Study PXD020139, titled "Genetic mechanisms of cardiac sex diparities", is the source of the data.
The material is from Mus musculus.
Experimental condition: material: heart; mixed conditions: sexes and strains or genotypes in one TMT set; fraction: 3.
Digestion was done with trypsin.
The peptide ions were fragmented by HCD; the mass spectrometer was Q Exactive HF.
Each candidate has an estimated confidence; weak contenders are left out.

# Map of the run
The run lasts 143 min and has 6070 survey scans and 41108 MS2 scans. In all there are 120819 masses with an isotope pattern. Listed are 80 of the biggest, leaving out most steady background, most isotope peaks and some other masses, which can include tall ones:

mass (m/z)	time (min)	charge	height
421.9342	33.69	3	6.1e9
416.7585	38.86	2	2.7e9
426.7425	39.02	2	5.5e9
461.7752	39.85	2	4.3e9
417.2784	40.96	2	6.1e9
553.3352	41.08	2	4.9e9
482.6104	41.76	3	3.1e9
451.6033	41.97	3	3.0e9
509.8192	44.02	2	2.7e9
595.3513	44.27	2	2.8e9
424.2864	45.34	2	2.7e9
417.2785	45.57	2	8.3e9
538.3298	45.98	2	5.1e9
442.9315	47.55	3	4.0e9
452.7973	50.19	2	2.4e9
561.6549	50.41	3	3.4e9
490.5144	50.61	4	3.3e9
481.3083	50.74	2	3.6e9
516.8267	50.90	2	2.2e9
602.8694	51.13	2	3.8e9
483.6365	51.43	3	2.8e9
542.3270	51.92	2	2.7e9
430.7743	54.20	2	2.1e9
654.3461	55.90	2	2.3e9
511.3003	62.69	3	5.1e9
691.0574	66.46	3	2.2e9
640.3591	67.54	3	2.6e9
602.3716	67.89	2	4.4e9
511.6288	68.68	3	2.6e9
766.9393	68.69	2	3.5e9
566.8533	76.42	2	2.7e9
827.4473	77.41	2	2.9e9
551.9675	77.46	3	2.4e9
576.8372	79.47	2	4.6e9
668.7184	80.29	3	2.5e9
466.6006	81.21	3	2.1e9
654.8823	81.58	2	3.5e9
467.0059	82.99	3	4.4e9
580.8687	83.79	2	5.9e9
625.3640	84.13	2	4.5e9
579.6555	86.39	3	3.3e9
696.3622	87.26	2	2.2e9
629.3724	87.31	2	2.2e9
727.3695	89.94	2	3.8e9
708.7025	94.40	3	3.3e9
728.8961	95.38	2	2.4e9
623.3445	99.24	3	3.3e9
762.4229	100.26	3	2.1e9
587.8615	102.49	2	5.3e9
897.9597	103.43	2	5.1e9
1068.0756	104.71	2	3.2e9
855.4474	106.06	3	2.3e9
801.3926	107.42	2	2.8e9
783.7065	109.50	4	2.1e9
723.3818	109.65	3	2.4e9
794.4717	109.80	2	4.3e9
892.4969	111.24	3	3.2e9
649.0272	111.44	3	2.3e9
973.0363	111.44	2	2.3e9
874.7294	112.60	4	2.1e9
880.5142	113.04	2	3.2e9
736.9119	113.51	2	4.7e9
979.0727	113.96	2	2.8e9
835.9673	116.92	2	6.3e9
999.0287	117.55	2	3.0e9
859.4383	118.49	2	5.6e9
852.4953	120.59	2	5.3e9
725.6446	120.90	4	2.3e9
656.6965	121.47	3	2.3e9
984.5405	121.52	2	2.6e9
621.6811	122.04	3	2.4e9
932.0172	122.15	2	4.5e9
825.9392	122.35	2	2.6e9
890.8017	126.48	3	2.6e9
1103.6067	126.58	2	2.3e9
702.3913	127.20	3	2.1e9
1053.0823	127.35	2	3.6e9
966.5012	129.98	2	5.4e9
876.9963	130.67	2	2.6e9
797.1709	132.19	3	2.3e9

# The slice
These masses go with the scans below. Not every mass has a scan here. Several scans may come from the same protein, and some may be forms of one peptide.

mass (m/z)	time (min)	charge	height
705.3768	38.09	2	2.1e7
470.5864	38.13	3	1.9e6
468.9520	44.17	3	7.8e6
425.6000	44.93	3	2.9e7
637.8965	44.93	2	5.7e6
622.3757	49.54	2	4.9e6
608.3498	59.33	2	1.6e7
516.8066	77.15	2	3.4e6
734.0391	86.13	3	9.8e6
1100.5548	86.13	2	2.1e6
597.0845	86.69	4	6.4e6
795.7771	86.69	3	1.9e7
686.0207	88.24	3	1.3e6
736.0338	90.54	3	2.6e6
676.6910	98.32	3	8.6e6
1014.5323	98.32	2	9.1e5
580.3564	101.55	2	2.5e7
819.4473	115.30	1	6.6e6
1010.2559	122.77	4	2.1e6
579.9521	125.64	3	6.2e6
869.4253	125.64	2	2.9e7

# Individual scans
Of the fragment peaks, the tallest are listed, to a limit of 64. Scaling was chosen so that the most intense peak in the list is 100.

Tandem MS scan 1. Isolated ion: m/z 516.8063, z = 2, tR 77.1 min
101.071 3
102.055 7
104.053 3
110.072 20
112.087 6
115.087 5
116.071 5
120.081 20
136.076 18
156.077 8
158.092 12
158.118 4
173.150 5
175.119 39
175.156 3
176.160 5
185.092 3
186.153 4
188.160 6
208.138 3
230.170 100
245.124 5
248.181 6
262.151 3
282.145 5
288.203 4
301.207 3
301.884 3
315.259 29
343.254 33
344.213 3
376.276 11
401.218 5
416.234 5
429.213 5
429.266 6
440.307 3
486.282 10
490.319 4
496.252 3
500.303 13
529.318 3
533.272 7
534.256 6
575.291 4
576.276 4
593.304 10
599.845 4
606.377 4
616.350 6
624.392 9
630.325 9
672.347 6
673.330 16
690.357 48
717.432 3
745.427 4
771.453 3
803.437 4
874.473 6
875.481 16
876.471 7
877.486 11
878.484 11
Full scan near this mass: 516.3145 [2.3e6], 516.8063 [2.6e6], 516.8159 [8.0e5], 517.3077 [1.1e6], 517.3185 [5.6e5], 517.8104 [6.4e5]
First choice: (tmt)-LPPSFSR
Confidence: 0.99
Other possibilities: none close
Fragment matches:
imm(R-NH3): 112.09
imm(F): 120.08
y1-NH3: 158.09
y1: 175.12
tag ion: 230.17
y2-NH3: 245.12
y2: 262.15
internal PPS: 282.15
a1: 315.26
b1: 343.25
internal PPSF: 429.21
b2: 440.31
y4: 496.25
y5-H2O: 575.29
y5-NH3: 576.28
y5: 593.30
b4-H2O: 606.38
b4: 624.39
y6-H2O: 672.35
y6-NH3: 673.33
y6: 690.36
b5: 771.45

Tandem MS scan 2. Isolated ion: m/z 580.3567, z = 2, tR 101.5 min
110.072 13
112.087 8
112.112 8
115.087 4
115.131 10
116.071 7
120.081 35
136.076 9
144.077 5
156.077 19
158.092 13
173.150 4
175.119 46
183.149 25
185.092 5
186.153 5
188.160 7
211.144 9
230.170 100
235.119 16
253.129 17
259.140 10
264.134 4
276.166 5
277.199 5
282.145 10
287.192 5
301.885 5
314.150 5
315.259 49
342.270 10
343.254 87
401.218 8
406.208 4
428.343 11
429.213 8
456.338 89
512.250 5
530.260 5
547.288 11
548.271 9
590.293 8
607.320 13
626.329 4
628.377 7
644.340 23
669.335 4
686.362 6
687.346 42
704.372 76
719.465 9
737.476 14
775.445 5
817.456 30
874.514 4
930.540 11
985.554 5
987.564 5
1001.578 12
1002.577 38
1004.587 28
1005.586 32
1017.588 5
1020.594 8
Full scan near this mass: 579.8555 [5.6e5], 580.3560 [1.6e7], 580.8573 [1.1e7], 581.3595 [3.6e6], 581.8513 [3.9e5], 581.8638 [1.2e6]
First choice: (tmt)-IIPPSFTR
Confidence: 0.99
Other possibilities: none close
Fragment matches:
imm(R-NH3): 112.09
imm(F): 120.08
y1-NH3: 158.09
y1: 175.12
internal IP-CO: 183.15
internal PS: 185.09
internal IP: 211.14
tag ion: 230.17
y2-NH3: 259.14
internal PPS-H2O: 264.13
y2: 276.17
internal PPS: 282.15
a1: 315.26
b1: 343.25
y3-NH3: 406.21
a2: 428.34
internal PPSF: 429.21
b2: 456.34
internal PPSFT: 530.26
y5-NH3: 590.29
y5: 607.32
y6-H2O: 686.36
y6-NH3: 687.35
y6: 704.37
b5-H2O: 719.47
b5: 737.48
y7: 817.46

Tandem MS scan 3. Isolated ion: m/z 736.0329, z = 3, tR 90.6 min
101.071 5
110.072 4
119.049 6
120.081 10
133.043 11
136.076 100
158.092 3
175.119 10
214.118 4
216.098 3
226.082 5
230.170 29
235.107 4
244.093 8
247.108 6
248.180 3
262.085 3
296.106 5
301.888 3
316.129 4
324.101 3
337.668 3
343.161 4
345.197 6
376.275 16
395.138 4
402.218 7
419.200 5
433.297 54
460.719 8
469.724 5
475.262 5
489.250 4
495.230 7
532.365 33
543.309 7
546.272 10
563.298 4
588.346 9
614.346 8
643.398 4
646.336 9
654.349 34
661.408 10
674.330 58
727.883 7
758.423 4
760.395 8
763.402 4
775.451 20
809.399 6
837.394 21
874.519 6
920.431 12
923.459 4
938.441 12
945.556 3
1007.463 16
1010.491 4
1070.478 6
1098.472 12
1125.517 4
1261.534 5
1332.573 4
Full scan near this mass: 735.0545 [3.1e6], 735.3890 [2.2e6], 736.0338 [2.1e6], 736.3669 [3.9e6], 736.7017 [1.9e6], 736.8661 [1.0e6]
First choice: (tmt)-GDSGQYTC(cam)YAVNEVGK(tmt)
Confidence: 0.99
Other possibilities: none close
Fragment matches:
imm(Q): 101.07
imm(C(cam)): 133.04
imm(Y): 136.08
internal VN: 214.12
internal NE-CO: 216.10
internal NE-H2O: 226.08
tag ion: 230.17
internal YA: 235.11
internal NE: 244.09
internal TC(cam): 262.09
internal C(cam)Y-CO: 296.11
internal C(cam)Y: 324.10
internal VNE: 343.16
y1: 376.28
internal C(cam)YA: 395.14
b2: 402.22
y2: 433.30
b3: 489.25
y3: 532.37
b4: 546.27
y4-H2O: 643.40
a5: 646.34
y4: 661.41
b5: 674.33
y5-NH3: 758.42
y5: 775.45
a6: 809.40
b6: 837.39
y6: 874.52
b7-H2O: 920.43
b7: 938.44
y7: 945.56
a8: 1070.48
b8: 1098.47
b9: 1261.53
b10: 1332.57

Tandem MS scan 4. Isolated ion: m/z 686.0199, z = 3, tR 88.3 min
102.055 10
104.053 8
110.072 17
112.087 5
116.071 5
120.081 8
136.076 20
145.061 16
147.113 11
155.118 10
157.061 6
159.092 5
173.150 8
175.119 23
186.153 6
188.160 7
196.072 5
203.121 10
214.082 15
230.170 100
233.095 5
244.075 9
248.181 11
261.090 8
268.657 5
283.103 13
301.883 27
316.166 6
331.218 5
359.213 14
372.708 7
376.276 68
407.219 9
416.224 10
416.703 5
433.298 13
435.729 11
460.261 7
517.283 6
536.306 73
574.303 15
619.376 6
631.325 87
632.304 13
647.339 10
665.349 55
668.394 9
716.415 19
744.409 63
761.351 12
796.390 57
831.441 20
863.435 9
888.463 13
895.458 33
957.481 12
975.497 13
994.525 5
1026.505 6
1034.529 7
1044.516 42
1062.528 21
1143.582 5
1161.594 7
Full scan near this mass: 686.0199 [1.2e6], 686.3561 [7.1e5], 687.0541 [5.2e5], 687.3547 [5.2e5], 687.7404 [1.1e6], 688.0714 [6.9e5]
First choice: (tmt)-ETNGLSGSSVVMEC(cam)K(tmt)
Confidence: 0.99
Other possibilities: none close
Fragment matches:
imm(E): 102.06
imm(M): 104.05
internal SG: 145.06
tag ion: 230.17
internal ME-CO: 233.10
internal ME: 261.09
y2++: 268.66
a1: 331.22
b1: 359.21
y1: 376.28
b2: 460.26
y2: 536.31
b3: 574.30
b4: 631.33
y3-H2O: 647.34
y3: 665.35
a5: 716.42
b5: 744.41
y4: 796.39
b6: 831.44
b7: 888.46
y5: 895.46
b8-H2O: 957.48
b8: 975.50
y6: 994.53
a9: 1034.53
b9-H2O: 1044.52
b9: 1062.53
b10-H2O: 1143.58
b10: 1161.59

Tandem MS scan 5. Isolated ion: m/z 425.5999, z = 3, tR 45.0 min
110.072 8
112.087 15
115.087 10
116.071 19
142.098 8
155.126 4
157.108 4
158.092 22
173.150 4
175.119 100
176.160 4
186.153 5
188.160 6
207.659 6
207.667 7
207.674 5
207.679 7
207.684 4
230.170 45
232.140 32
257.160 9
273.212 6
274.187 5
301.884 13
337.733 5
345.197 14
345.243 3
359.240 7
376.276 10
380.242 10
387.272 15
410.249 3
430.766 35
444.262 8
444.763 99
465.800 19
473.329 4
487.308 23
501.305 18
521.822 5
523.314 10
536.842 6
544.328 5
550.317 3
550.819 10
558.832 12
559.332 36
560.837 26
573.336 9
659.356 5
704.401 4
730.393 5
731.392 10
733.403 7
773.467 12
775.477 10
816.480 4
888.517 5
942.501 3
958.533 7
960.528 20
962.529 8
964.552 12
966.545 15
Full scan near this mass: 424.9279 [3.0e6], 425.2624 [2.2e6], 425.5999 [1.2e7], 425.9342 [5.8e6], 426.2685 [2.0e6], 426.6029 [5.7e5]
First choice: (tmt)-DK(tmt)GEIVR
Confidence: 0.99
Other possibilities: none close
Fragment matches:
imm(R-NH3): 112.09
y1-H2O: 157.11
y1-NH3: 158.09
y1: 175.12
tag ion: 230.17
y2-NH3: 257.16
y2: 274.19
b1: 345.20
b3++: 380.24
y3: 387.27
b4++: 444.76
y6++: 465.80
b5++: 501.31
internal K(tmt)GE: 544.33
y5: 573.34
b4: 888.52

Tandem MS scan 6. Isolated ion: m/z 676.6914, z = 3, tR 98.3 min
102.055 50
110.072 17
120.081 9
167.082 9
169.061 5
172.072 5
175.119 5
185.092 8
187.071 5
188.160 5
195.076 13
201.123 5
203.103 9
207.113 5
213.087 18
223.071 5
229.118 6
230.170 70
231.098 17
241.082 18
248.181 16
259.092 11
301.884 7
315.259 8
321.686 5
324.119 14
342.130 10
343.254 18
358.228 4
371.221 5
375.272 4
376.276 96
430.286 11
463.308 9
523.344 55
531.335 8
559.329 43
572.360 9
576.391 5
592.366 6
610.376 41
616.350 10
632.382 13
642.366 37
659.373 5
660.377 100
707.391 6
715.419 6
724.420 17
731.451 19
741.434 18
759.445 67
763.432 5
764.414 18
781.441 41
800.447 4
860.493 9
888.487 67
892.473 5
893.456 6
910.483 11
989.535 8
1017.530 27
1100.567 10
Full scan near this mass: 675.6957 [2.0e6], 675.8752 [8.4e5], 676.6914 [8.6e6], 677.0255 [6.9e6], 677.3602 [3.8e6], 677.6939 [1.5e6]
First choice: (tmt)-LSETVEETEGNSFK(tmt)
Confidence: 0.99
Other possibilities: none close
Fragment matches:
imm(E): 102.06
imm(F): 120.08
internal EG-H2O: 169.06
internal GN: 172.07
internal EG: 187.07
internal TV: 201.12
internal ET-CO: 203.10
internal ET-H2O: 213.09
internal VE: 229.12
tag ion: 230.17
internal ET: 231.10
internal EE-H2O: 241.08
internal EE: 259.09
a1: 315.26
b1: 343.25
y1: 376.28
b2: 430.29
y2: 523.34
a3: 531.34
b3: 559.33
y3-H2O: 592.37
y3: 610.38
a4: 632.38
b4-H2O: 642.37
b4: 660.38
y4-NH3: 707.39
y4: 724.42
a5: 731.45
b5-H2O: 741.43
b5: 759.45
y5-H2O: 763.43
y5-NH3: 764.41
y5: 781.44
a6: 860.49
b6: 888.49
y6-H2O: 892.47
y6-NH3: 893.46
y6: 910.48
a7: 989.54
b7: 1017.53
b8-H2O: 1100.57

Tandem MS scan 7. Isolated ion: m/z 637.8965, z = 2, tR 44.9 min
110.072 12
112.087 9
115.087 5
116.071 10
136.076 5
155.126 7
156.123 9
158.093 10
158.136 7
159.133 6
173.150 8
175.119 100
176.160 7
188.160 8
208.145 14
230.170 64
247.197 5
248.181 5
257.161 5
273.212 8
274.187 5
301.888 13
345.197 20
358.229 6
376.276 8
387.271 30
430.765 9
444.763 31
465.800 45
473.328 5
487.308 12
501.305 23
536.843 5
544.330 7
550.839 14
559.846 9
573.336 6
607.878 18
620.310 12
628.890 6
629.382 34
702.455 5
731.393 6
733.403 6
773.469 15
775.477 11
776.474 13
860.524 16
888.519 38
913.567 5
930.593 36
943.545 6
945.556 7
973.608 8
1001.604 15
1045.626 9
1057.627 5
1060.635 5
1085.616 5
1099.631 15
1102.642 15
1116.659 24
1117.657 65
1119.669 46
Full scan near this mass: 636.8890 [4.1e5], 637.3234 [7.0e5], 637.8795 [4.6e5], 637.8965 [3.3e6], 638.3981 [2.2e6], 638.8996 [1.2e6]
Same neutral mass as scan 5, at another charge and at about the same time. The peaks in common include that scan's b4, b4++, b5++, y1, y2, y3, y5 and y6++.
First choice: (tmt)-DK(tmt)GEIVR
Confidence: 0.90
Other possibilities: none close
Fragment matches:
imm(R-NH3): 112.09
y1-NH3: 158.09
y1: 175.12
tag ion: 230.17
y2-NH3: 257.16
y2: 274.19
b1: 345.20
y3: 387.27
b4++: 444.76
y6++: 465.80
b5++: 501.31
internal K(tmt)GE: 544.33
b6++: 550.84
y5: 573.34
prec-H2O++: 628.89
prec-NH3++: 629.38
b2: 702.46
a4: 860.52
b4: 888.52
y6-NH3: 913.57
y6: 930.59
a5: 973.61
b5: 1001.60

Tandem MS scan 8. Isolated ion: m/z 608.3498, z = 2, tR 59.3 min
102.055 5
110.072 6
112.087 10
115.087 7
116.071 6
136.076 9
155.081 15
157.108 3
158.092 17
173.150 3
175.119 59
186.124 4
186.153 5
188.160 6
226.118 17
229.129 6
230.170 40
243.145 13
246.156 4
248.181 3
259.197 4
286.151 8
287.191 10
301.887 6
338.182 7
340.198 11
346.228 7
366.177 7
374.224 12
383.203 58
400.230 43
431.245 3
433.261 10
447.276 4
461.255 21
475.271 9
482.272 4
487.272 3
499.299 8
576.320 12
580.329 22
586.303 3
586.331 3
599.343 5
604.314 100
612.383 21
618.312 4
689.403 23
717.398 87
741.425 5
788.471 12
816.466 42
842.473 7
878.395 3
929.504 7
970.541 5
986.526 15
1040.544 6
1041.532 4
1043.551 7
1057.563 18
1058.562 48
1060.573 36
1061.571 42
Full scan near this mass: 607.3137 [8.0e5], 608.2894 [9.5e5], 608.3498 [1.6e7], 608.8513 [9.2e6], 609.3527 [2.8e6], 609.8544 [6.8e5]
First choice: (tmt)-GSTELVPGAR
Confidence: 0.99
Other possibilities: none close
Fragment matches:
imm(E): 102.06
imm(R-NH3): 112.09
internal PG: 155.08
y1-H2O: 157.11
y1-NH3: 158.09
y1: 175.12
internal PGA: 226.12
y2-NH3: 229.13
tag ion: 230.17
y2: 246.16
a1: 259.20
y3-NH3: 286.15
b1: 287.19
a2: 346.23
b2: 374.22
y4-NH3: 383.20
y4: 400.23
a3: 447.28
b3: 475.27
y5-NH3: 482.27
y5: 499.30
a4: 576.32
b4-H2O: 586.30
prec-H2O++: 599.34
b4: 604.31
y6: 612.38
a5: 689.40
b5: 717.40
y7: 741.43
a6: 788.47
b6: 816.47
y8: 842.47
y9: 929.50
b8: 970.54

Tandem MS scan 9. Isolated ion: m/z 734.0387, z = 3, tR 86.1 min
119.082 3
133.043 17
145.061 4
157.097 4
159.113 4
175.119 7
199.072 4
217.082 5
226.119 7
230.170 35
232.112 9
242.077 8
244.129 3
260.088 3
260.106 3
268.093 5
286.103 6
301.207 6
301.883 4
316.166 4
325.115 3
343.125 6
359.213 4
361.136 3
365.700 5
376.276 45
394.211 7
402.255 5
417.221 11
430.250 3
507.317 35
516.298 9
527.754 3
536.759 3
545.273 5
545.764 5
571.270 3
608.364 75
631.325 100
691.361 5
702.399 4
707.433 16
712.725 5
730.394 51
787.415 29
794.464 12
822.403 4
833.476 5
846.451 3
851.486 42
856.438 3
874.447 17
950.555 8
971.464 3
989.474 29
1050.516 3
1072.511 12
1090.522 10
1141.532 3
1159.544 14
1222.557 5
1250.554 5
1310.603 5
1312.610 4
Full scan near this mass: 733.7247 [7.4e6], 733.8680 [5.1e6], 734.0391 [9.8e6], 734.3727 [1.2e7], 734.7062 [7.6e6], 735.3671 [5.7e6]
First choice: (tmt)-ATNDVGSDTC(cam)VGSVTMK(tmt)
Confidence: 0.99
Other possibilities: none close
Fragment matches:
imm(C(cam)): 133.04
internal GS: 145.06
internal VG: 157.10
internal DT-H2O: 199.07
internal DT: 217.08
internal VGS-H2O: 226.12
tag ion: 230.17
internal C(cam)V-CO: 232.11
internal GSD-H2O: 242.08
internal VGS: 244.13
internal GSD: 260.09
internal C(cam)V: 260.11
b1: 301.21
internal GSDT: 361.14
y1: 376.28
b2: 402.26
y2: 507.32
b3: 516.30
y3: 608.36
b4: 631.33
a5: 702.40
y4: 707.43
b5: 730.39
b6: 787.42
y5: 794.46
y6-H2O: 833.48
a7: 846.45
y6: 851.49
b7-H2O: 856.44
b7: 874.45
y7: 950.56
b8-H2O: 971.46
b8: 989.47
b9-H2O: 1072.51
b9: 1090.52
a10: 1222.56
b10: 1250.55

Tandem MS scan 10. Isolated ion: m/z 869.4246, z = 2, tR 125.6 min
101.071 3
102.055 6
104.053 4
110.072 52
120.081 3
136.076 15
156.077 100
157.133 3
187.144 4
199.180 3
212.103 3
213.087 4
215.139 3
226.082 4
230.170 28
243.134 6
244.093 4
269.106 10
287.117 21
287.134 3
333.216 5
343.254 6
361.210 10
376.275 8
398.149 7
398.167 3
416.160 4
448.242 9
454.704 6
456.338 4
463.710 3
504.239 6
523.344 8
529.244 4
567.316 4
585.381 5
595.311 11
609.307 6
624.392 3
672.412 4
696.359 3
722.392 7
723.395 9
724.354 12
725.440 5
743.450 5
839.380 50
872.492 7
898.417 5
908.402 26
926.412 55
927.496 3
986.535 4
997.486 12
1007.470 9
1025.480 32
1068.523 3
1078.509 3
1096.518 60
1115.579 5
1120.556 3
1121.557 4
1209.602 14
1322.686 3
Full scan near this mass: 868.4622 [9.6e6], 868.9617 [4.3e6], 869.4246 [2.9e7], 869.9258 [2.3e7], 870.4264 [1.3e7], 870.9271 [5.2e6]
First choice: (tmt)-MSFEDSVAILEMH
Confidence: 0.99
Other possibilities: none close
Fragment matches:
imm(E): 102.06
imm(M): 104.05
imm(H): 110.07
imm(F): 120.08
y1: 156.08
internal LE-CO: 215.14
tag ion: 230.17
internal LE: 243.13
y2-H2O: 269.11
y2: 287.12
a1: 333.22
b1: 361.21
y3-H2O: 398.15
y3: 416.16
b2: 448.24
y4: 529.24
a3: 567.32
b3: 595.31
a4: 696.36
b4: 724.35
b5: 839.38
a6: 898.42
b6-H2O: 908.40
b6: 926.41
a7: 997.49
b7-H2O: 1007.47
b7: 1025.48
a8: 1068.52
b8-H2O: 1078.51
b8: 1096.52
b9: 1209.60
b10: 1322.69

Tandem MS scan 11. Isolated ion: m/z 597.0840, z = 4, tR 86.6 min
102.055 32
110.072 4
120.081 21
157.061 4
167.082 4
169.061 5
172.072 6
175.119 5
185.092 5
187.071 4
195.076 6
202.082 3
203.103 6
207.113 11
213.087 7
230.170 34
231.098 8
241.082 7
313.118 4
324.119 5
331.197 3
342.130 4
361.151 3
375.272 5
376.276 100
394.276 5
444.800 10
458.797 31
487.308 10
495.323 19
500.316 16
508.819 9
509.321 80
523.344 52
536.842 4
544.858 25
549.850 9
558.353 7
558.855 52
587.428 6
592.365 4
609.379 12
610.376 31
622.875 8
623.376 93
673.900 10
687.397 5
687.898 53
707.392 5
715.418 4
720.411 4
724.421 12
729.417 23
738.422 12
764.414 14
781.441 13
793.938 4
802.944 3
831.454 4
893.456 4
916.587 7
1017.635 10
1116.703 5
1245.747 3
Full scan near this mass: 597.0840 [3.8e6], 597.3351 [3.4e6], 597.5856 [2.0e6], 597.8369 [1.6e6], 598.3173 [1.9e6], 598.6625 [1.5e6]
Relative to scan 6, this peptide measures about 357.25 Da heavier. Recurring here: scan 6's y1, y2, y3, y4 and y5. Shifted by that mass: scan 6's b3 to 916.59 (b4 here), b4 to 1017.64 (b5 here), b5 to 1116.70 (b6 here), b6 to 1245.75 (b7 here).
First choice: (tmt)-K(tmt)LSETVEETEGNSFK(tmt)
Confidence: 0.99
Other possibilities: none close
Fragment matches:
imm(E): 102.06
imm(F): 120.08
internal EG-H2O: 169.06
internal GN: 172.07
internal EG: 187.07
internal NS: 202.08
internal ET-CO: 203.10
internal ET-H2O: 213.09
tag ion: 230.17
internal ET: 231.10
y1: 376.28
b3++: 394.28
b4++: 458.80
b5-H2O++: 500.32
b5++: 509.32
y2: 523.34
b6-H2O++: 549.85
b6++: 558.86
b1: 587.43
y3-H2O: 592.37
y3: 610.38
b7++: 623.38
b8++: 687.90
y4-NH3: 707.39
y4: 724.42
b9-H2O++: 729.42
b9++: 738.42
y5-NH3: 764.41
y5: 781.44
b10-H2O++: 793.94
b10++: 802.94
b11++: 831.45
y6-NH3: 893.46
b4: 916.59
b5: 1017.64
b6: 1116.70
b7: 1245.75

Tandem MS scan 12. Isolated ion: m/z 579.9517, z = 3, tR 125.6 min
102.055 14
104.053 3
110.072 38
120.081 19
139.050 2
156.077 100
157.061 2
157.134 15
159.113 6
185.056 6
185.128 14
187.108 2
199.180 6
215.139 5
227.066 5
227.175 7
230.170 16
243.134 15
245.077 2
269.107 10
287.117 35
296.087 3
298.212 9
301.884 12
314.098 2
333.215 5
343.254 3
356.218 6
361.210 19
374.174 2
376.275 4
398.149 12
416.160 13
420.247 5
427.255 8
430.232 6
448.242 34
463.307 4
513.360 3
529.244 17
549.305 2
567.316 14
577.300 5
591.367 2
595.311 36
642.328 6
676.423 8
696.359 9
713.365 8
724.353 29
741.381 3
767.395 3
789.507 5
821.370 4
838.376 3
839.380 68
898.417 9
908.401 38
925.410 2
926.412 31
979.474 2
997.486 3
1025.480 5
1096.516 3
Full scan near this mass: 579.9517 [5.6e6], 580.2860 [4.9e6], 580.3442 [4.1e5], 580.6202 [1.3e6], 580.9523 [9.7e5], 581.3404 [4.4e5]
Same neutral mass as scan 10, in a different charge state and at about the same time. Recurring here: that scan's b5, b6, b7, b8, y1, y2, y3 and y4.
First choice: (tmt)-MSFEDSVAILEMH
Confidence: 0.99
Other possibilities: none close
Fragment matches:
imm(E): 102.06
imm(M): 104.05
imm(H): 110.07
imm(F): 120.08
y1: 156.08
internal AI-CO: 157.13
internal SV-CO: 159.11
internal AI: 185.13
internal SV: 187.11
internal IL-CO: 199.18
internal LE-CO: 215.14
internal ED-H2O: 227.07
internal IL: 227.18
tag ion: 230.17
internal LE: 243.13
internal ED: 245.08
y2-H2O: 269.11
y2: 287.12
internal AIL: 298.21
a1: 333.22
internal ILE: 356.22
b1: 361.21
internal LEM: 374.17
y3-H2O: 398.15
y3: 416.16
a2: 420.25
internal AILE: 427.26
b2-H2O: 430.23
b2: 448.24
y4: 529.24
a3: 567.32
b3-H2O: 577.30
b3: 595.31
y5: 642.33
a4: 696.36
y6: 713.37
b4: 724.35
b5-H2O: 821.37
b5: 839.38
a6: 898.42
b6-H2O: 908.40
b6: 926.41
a7: 997.49
b7: 1025.48
b8: 1096.52

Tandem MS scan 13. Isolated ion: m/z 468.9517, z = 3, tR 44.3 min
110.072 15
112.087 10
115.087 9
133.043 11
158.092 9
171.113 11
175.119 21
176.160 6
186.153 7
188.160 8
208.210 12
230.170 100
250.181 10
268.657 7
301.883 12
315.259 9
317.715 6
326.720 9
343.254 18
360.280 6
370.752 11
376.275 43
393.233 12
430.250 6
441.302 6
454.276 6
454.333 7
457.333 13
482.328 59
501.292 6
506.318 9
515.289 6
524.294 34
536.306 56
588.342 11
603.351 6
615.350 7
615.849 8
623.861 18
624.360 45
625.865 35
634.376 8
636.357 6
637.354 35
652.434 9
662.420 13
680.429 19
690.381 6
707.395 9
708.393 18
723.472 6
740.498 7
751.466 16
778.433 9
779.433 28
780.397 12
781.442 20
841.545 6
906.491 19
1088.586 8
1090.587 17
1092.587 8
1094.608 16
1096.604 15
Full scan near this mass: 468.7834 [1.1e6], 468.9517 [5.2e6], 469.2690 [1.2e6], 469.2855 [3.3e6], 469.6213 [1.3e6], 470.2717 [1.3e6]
First choice: (tmt)-LRPTATC(cam)K(tmt)
Confidence: 0.99
Other possibilities: none close
Fragment matches:
imm(R-NH3): 112.09
imm(C(cam)): 133.04
tag ion: 230.17
b2++: 250.18
y2++: 268.66
a1: 315.26
b1: 343.25
y1: 376.28
b2-NH3: 482.33
b7++: 515.29
y2: 536.31
y3: 637.35
b4-NH3: 680.43
y4-H2O: 690.38
y4: 708.39
b5-NH3: 751.47
y6: 906.49

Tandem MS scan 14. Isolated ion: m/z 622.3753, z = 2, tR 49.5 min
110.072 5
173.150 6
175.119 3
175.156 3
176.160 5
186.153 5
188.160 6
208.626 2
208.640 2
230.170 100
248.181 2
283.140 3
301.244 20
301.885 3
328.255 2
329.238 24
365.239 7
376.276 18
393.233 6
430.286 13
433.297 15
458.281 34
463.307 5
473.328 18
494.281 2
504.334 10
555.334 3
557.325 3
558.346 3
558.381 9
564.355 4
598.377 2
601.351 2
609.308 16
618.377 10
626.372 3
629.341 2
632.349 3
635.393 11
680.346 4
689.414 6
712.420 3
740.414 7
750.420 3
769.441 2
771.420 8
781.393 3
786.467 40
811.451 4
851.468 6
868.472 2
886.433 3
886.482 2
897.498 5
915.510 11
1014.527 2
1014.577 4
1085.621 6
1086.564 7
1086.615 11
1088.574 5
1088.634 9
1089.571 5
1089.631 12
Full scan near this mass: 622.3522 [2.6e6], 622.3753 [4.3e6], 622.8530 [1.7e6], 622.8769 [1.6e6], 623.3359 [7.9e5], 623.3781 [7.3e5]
First choice: (tmt)-VEPANAGK(tmt)
Confidence: 0.99
Other possibilities: none close
Fragment matches:
tag ion: 230.17
internal PAN: 283.14
a1: 301.24
b1: 329.24
y1: 376.28
a2: 430.29
y2: 433.30
b2: 458.28
y3: 504.33
b3: 555.33
a4: 598.38
y4-NH3: 601.35
y4: 618.38
b4: 626.37
y5: 689.41
a5: 712.42
b5: 740.41
y6-NH3: 769.44
y6: 786.47
b6: 811.45
b7: 868.47
y7-H2O: 897.50
y7: 915.51
Likely also present: (tmt)-YTDATSK(tmt) (2+, m/z 622.35): y2 463.31, b2 494.28, y3 564.36, b3 609.31, y4 635.39, b4 680.35, y5 750.42, b5 781.39, y6 851.47

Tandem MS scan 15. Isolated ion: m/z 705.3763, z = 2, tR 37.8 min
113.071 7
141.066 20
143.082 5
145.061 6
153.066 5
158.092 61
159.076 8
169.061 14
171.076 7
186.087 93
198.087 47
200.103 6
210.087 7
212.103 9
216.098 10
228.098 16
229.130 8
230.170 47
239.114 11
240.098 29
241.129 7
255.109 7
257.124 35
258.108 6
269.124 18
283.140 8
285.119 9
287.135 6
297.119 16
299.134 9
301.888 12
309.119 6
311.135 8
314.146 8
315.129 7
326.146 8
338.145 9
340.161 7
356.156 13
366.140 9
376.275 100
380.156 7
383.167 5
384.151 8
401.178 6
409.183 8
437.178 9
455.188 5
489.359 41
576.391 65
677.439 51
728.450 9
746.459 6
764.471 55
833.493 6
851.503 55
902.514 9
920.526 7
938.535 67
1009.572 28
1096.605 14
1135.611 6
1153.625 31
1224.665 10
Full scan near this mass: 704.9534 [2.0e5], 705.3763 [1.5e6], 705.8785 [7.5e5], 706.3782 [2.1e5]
First choice: NAAGSASSSTSLK(tmt)
Confidence: 0.99
Other possibilities: none close
Fragment matches:
internal SA-H2O: 141.07
internal AA: 143.08
internal GS: 145.06
a2: 158.09
internal SA: 159.08
b2-NH3: 169.06
b2: 186.09
internal AGS-H2O: 198.09
internal AAG: 200.10
internal AGS: 216.10
a3: 229.13
tag ion: 230.17
b3-H2O: 239.11
b3-NH3: 240.10
b3: 257.12
internal AAGS: 287.14
b4-NH3: 297.12
b4: 314.15
y1: 376.28
b5-H2O: 383.17
b5-NH3: 384.15
b5: 401.18
b6-NH3: 455.19
y2: 489.36
y3: 576.39
y4: 677.44
y5-H2O: 746.46
y5: 764.47
y6-H2O: 833.49
y6: 851.50
y7-H2O: 920.53
y7: 938.54
y8: 1009.57
y9: 1096.61
y10-H2O: 1135.61
y10: 1153.63
y11: 1224.67

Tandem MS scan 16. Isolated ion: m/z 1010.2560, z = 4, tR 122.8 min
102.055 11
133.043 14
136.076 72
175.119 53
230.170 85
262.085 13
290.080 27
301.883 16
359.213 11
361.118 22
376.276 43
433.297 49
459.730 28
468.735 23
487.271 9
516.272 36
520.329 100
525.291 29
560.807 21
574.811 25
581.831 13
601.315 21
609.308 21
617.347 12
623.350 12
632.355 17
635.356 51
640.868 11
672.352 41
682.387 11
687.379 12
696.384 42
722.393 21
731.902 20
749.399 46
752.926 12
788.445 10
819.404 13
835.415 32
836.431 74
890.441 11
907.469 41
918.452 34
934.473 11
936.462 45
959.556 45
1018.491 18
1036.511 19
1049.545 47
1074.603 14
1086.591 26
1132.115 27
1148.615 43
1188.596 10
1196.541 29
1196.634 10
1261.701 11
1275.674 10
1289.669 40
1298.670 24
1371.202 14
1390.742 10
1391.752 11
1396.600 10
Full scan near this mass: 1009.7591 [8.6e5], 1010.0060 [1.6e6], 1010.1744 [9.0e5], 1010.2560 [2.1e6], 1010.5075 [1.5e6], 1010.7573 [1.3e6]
First choice: (tmt)-EQNAYTLVIEAVK(tmt)TEDEGEYVC(cam)EASNDSGK(tmt) as its M+2 isotope
Confidence: 0.99
Other possibilities: none close
Fragment matches:
imm(E): 102.06
imm(C(cam)): 133.04
imm(Y): 136.08
tag ion: 230.17
internal C(cam)E-CO: 262.09
internal C(cam)E: 290.08
b1: 359.21
internal C(cam)EA: 361.12
y1: 376.28
y2: 433.30
b2: 487.27
y3: 520.33
b3: 601.32
y4-H2O: 617.35
y4: 635.36
b4: 672.35
y5: 749.40
y6-NH3: 819.40
b5: 835.42
y6: 836.43
y7-NH3: 890.44
y7: 907.47
b6-H2O: 918.45
b6: 936.46
b13++: 959.56
y8-H2O: 1018.49
y8: 1036.51
b7: 1049.55
b15++: 1074.60
b16++: 1132.12
b8: 1148.62
y9: 1196.54
b17++: 1196.63
b9: 1261.70
b19++: 1289.67
b20++: 1371.20
b10: 1390.74
b10 M+1: 1391.75

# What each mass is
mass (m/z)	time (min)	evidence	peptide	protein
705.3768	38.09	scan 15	NAAGSASSSTSLK(tmt)	Ttn
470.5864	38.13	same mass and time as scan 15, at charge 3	NAAGSASSSTSLK(tmt)	Ttn
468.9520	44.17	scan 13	(tmt)-LRPTATC(cam)K(tmt)	Ttn
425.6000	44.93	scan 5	(tmt)-DK(tmt)GEIVR	Ttn
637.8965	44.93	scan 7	(tmt)-DK(tmt)GEIVR	Ttn
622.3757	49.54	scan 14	(tmt)-VEPANAGK(tmt)	Ttn
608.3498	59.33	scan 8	(tmt)-GSTELVPGAR	Ttn
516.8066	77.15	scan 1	(tmt)-LPPSFSR	Ttn
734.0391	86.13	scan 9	(tmt)-ATNDVGSDTC(cam)VGSVTMK(tmt)	Ttn
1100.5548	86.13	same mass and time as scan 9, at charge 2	(tmt)-ATNDVGSDTC(cam)VGSVTMK(tmt)	Ttn
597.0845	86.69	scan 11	(tmt)-K(tmt)LSETVEETEGNSFK(tmt)	Ttn
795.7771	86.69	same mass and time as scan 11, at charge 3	(tmt)-K(tmt)LSETVEETEGNSFK(tmt)	Ttn
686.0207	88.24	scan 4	(tmt)-ETNGLSGSSVVMEC(cam)K(tmt)	Ttn
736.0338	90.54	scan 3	(tmt)-GDSGQYTC(cam)YAVNEVGK(tmt)	Ttn
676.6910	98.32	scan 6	(tmt)-LSETVEETEGNSFK(tmt)	Ttn
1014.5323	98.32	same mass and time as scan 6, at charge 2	(tmt)-LSETVEETEGNSFK(tmt)	Ttn
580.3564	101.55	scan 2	(tmt)-IIPPSFTR	Ttn
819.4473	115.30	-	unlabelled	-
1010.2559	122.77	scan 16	(tmt)-EQNAYTLVIEAVK(tmt)TEDEGEYVC(cam)EASNDSGK(tmt) as its M+2 isotope	Ttn
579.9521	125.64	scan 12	(tmt)-MSFEDSVAILEMH	Ttn
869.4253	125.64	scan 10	(tmt)-MSFEDSVAILEMH	Ttn

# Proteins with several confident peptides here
- Scans 1, 2, 3, 4, 5, 6, 7, 8, 9, 10, 11, 12, 13, 14, 15 and 16: 14 peptides of Titin (Ttn, A2ASS6). These scans cover residues 4300-4329, 6561-6568, 8242-8254, 8270-8282, 8361-8377, 8416-8422, 8567-8574, 8578-8592, 8699-8708, 8889-8896, 8943-8949, 9106-9121 and 9142-9156 of its 35213 residues.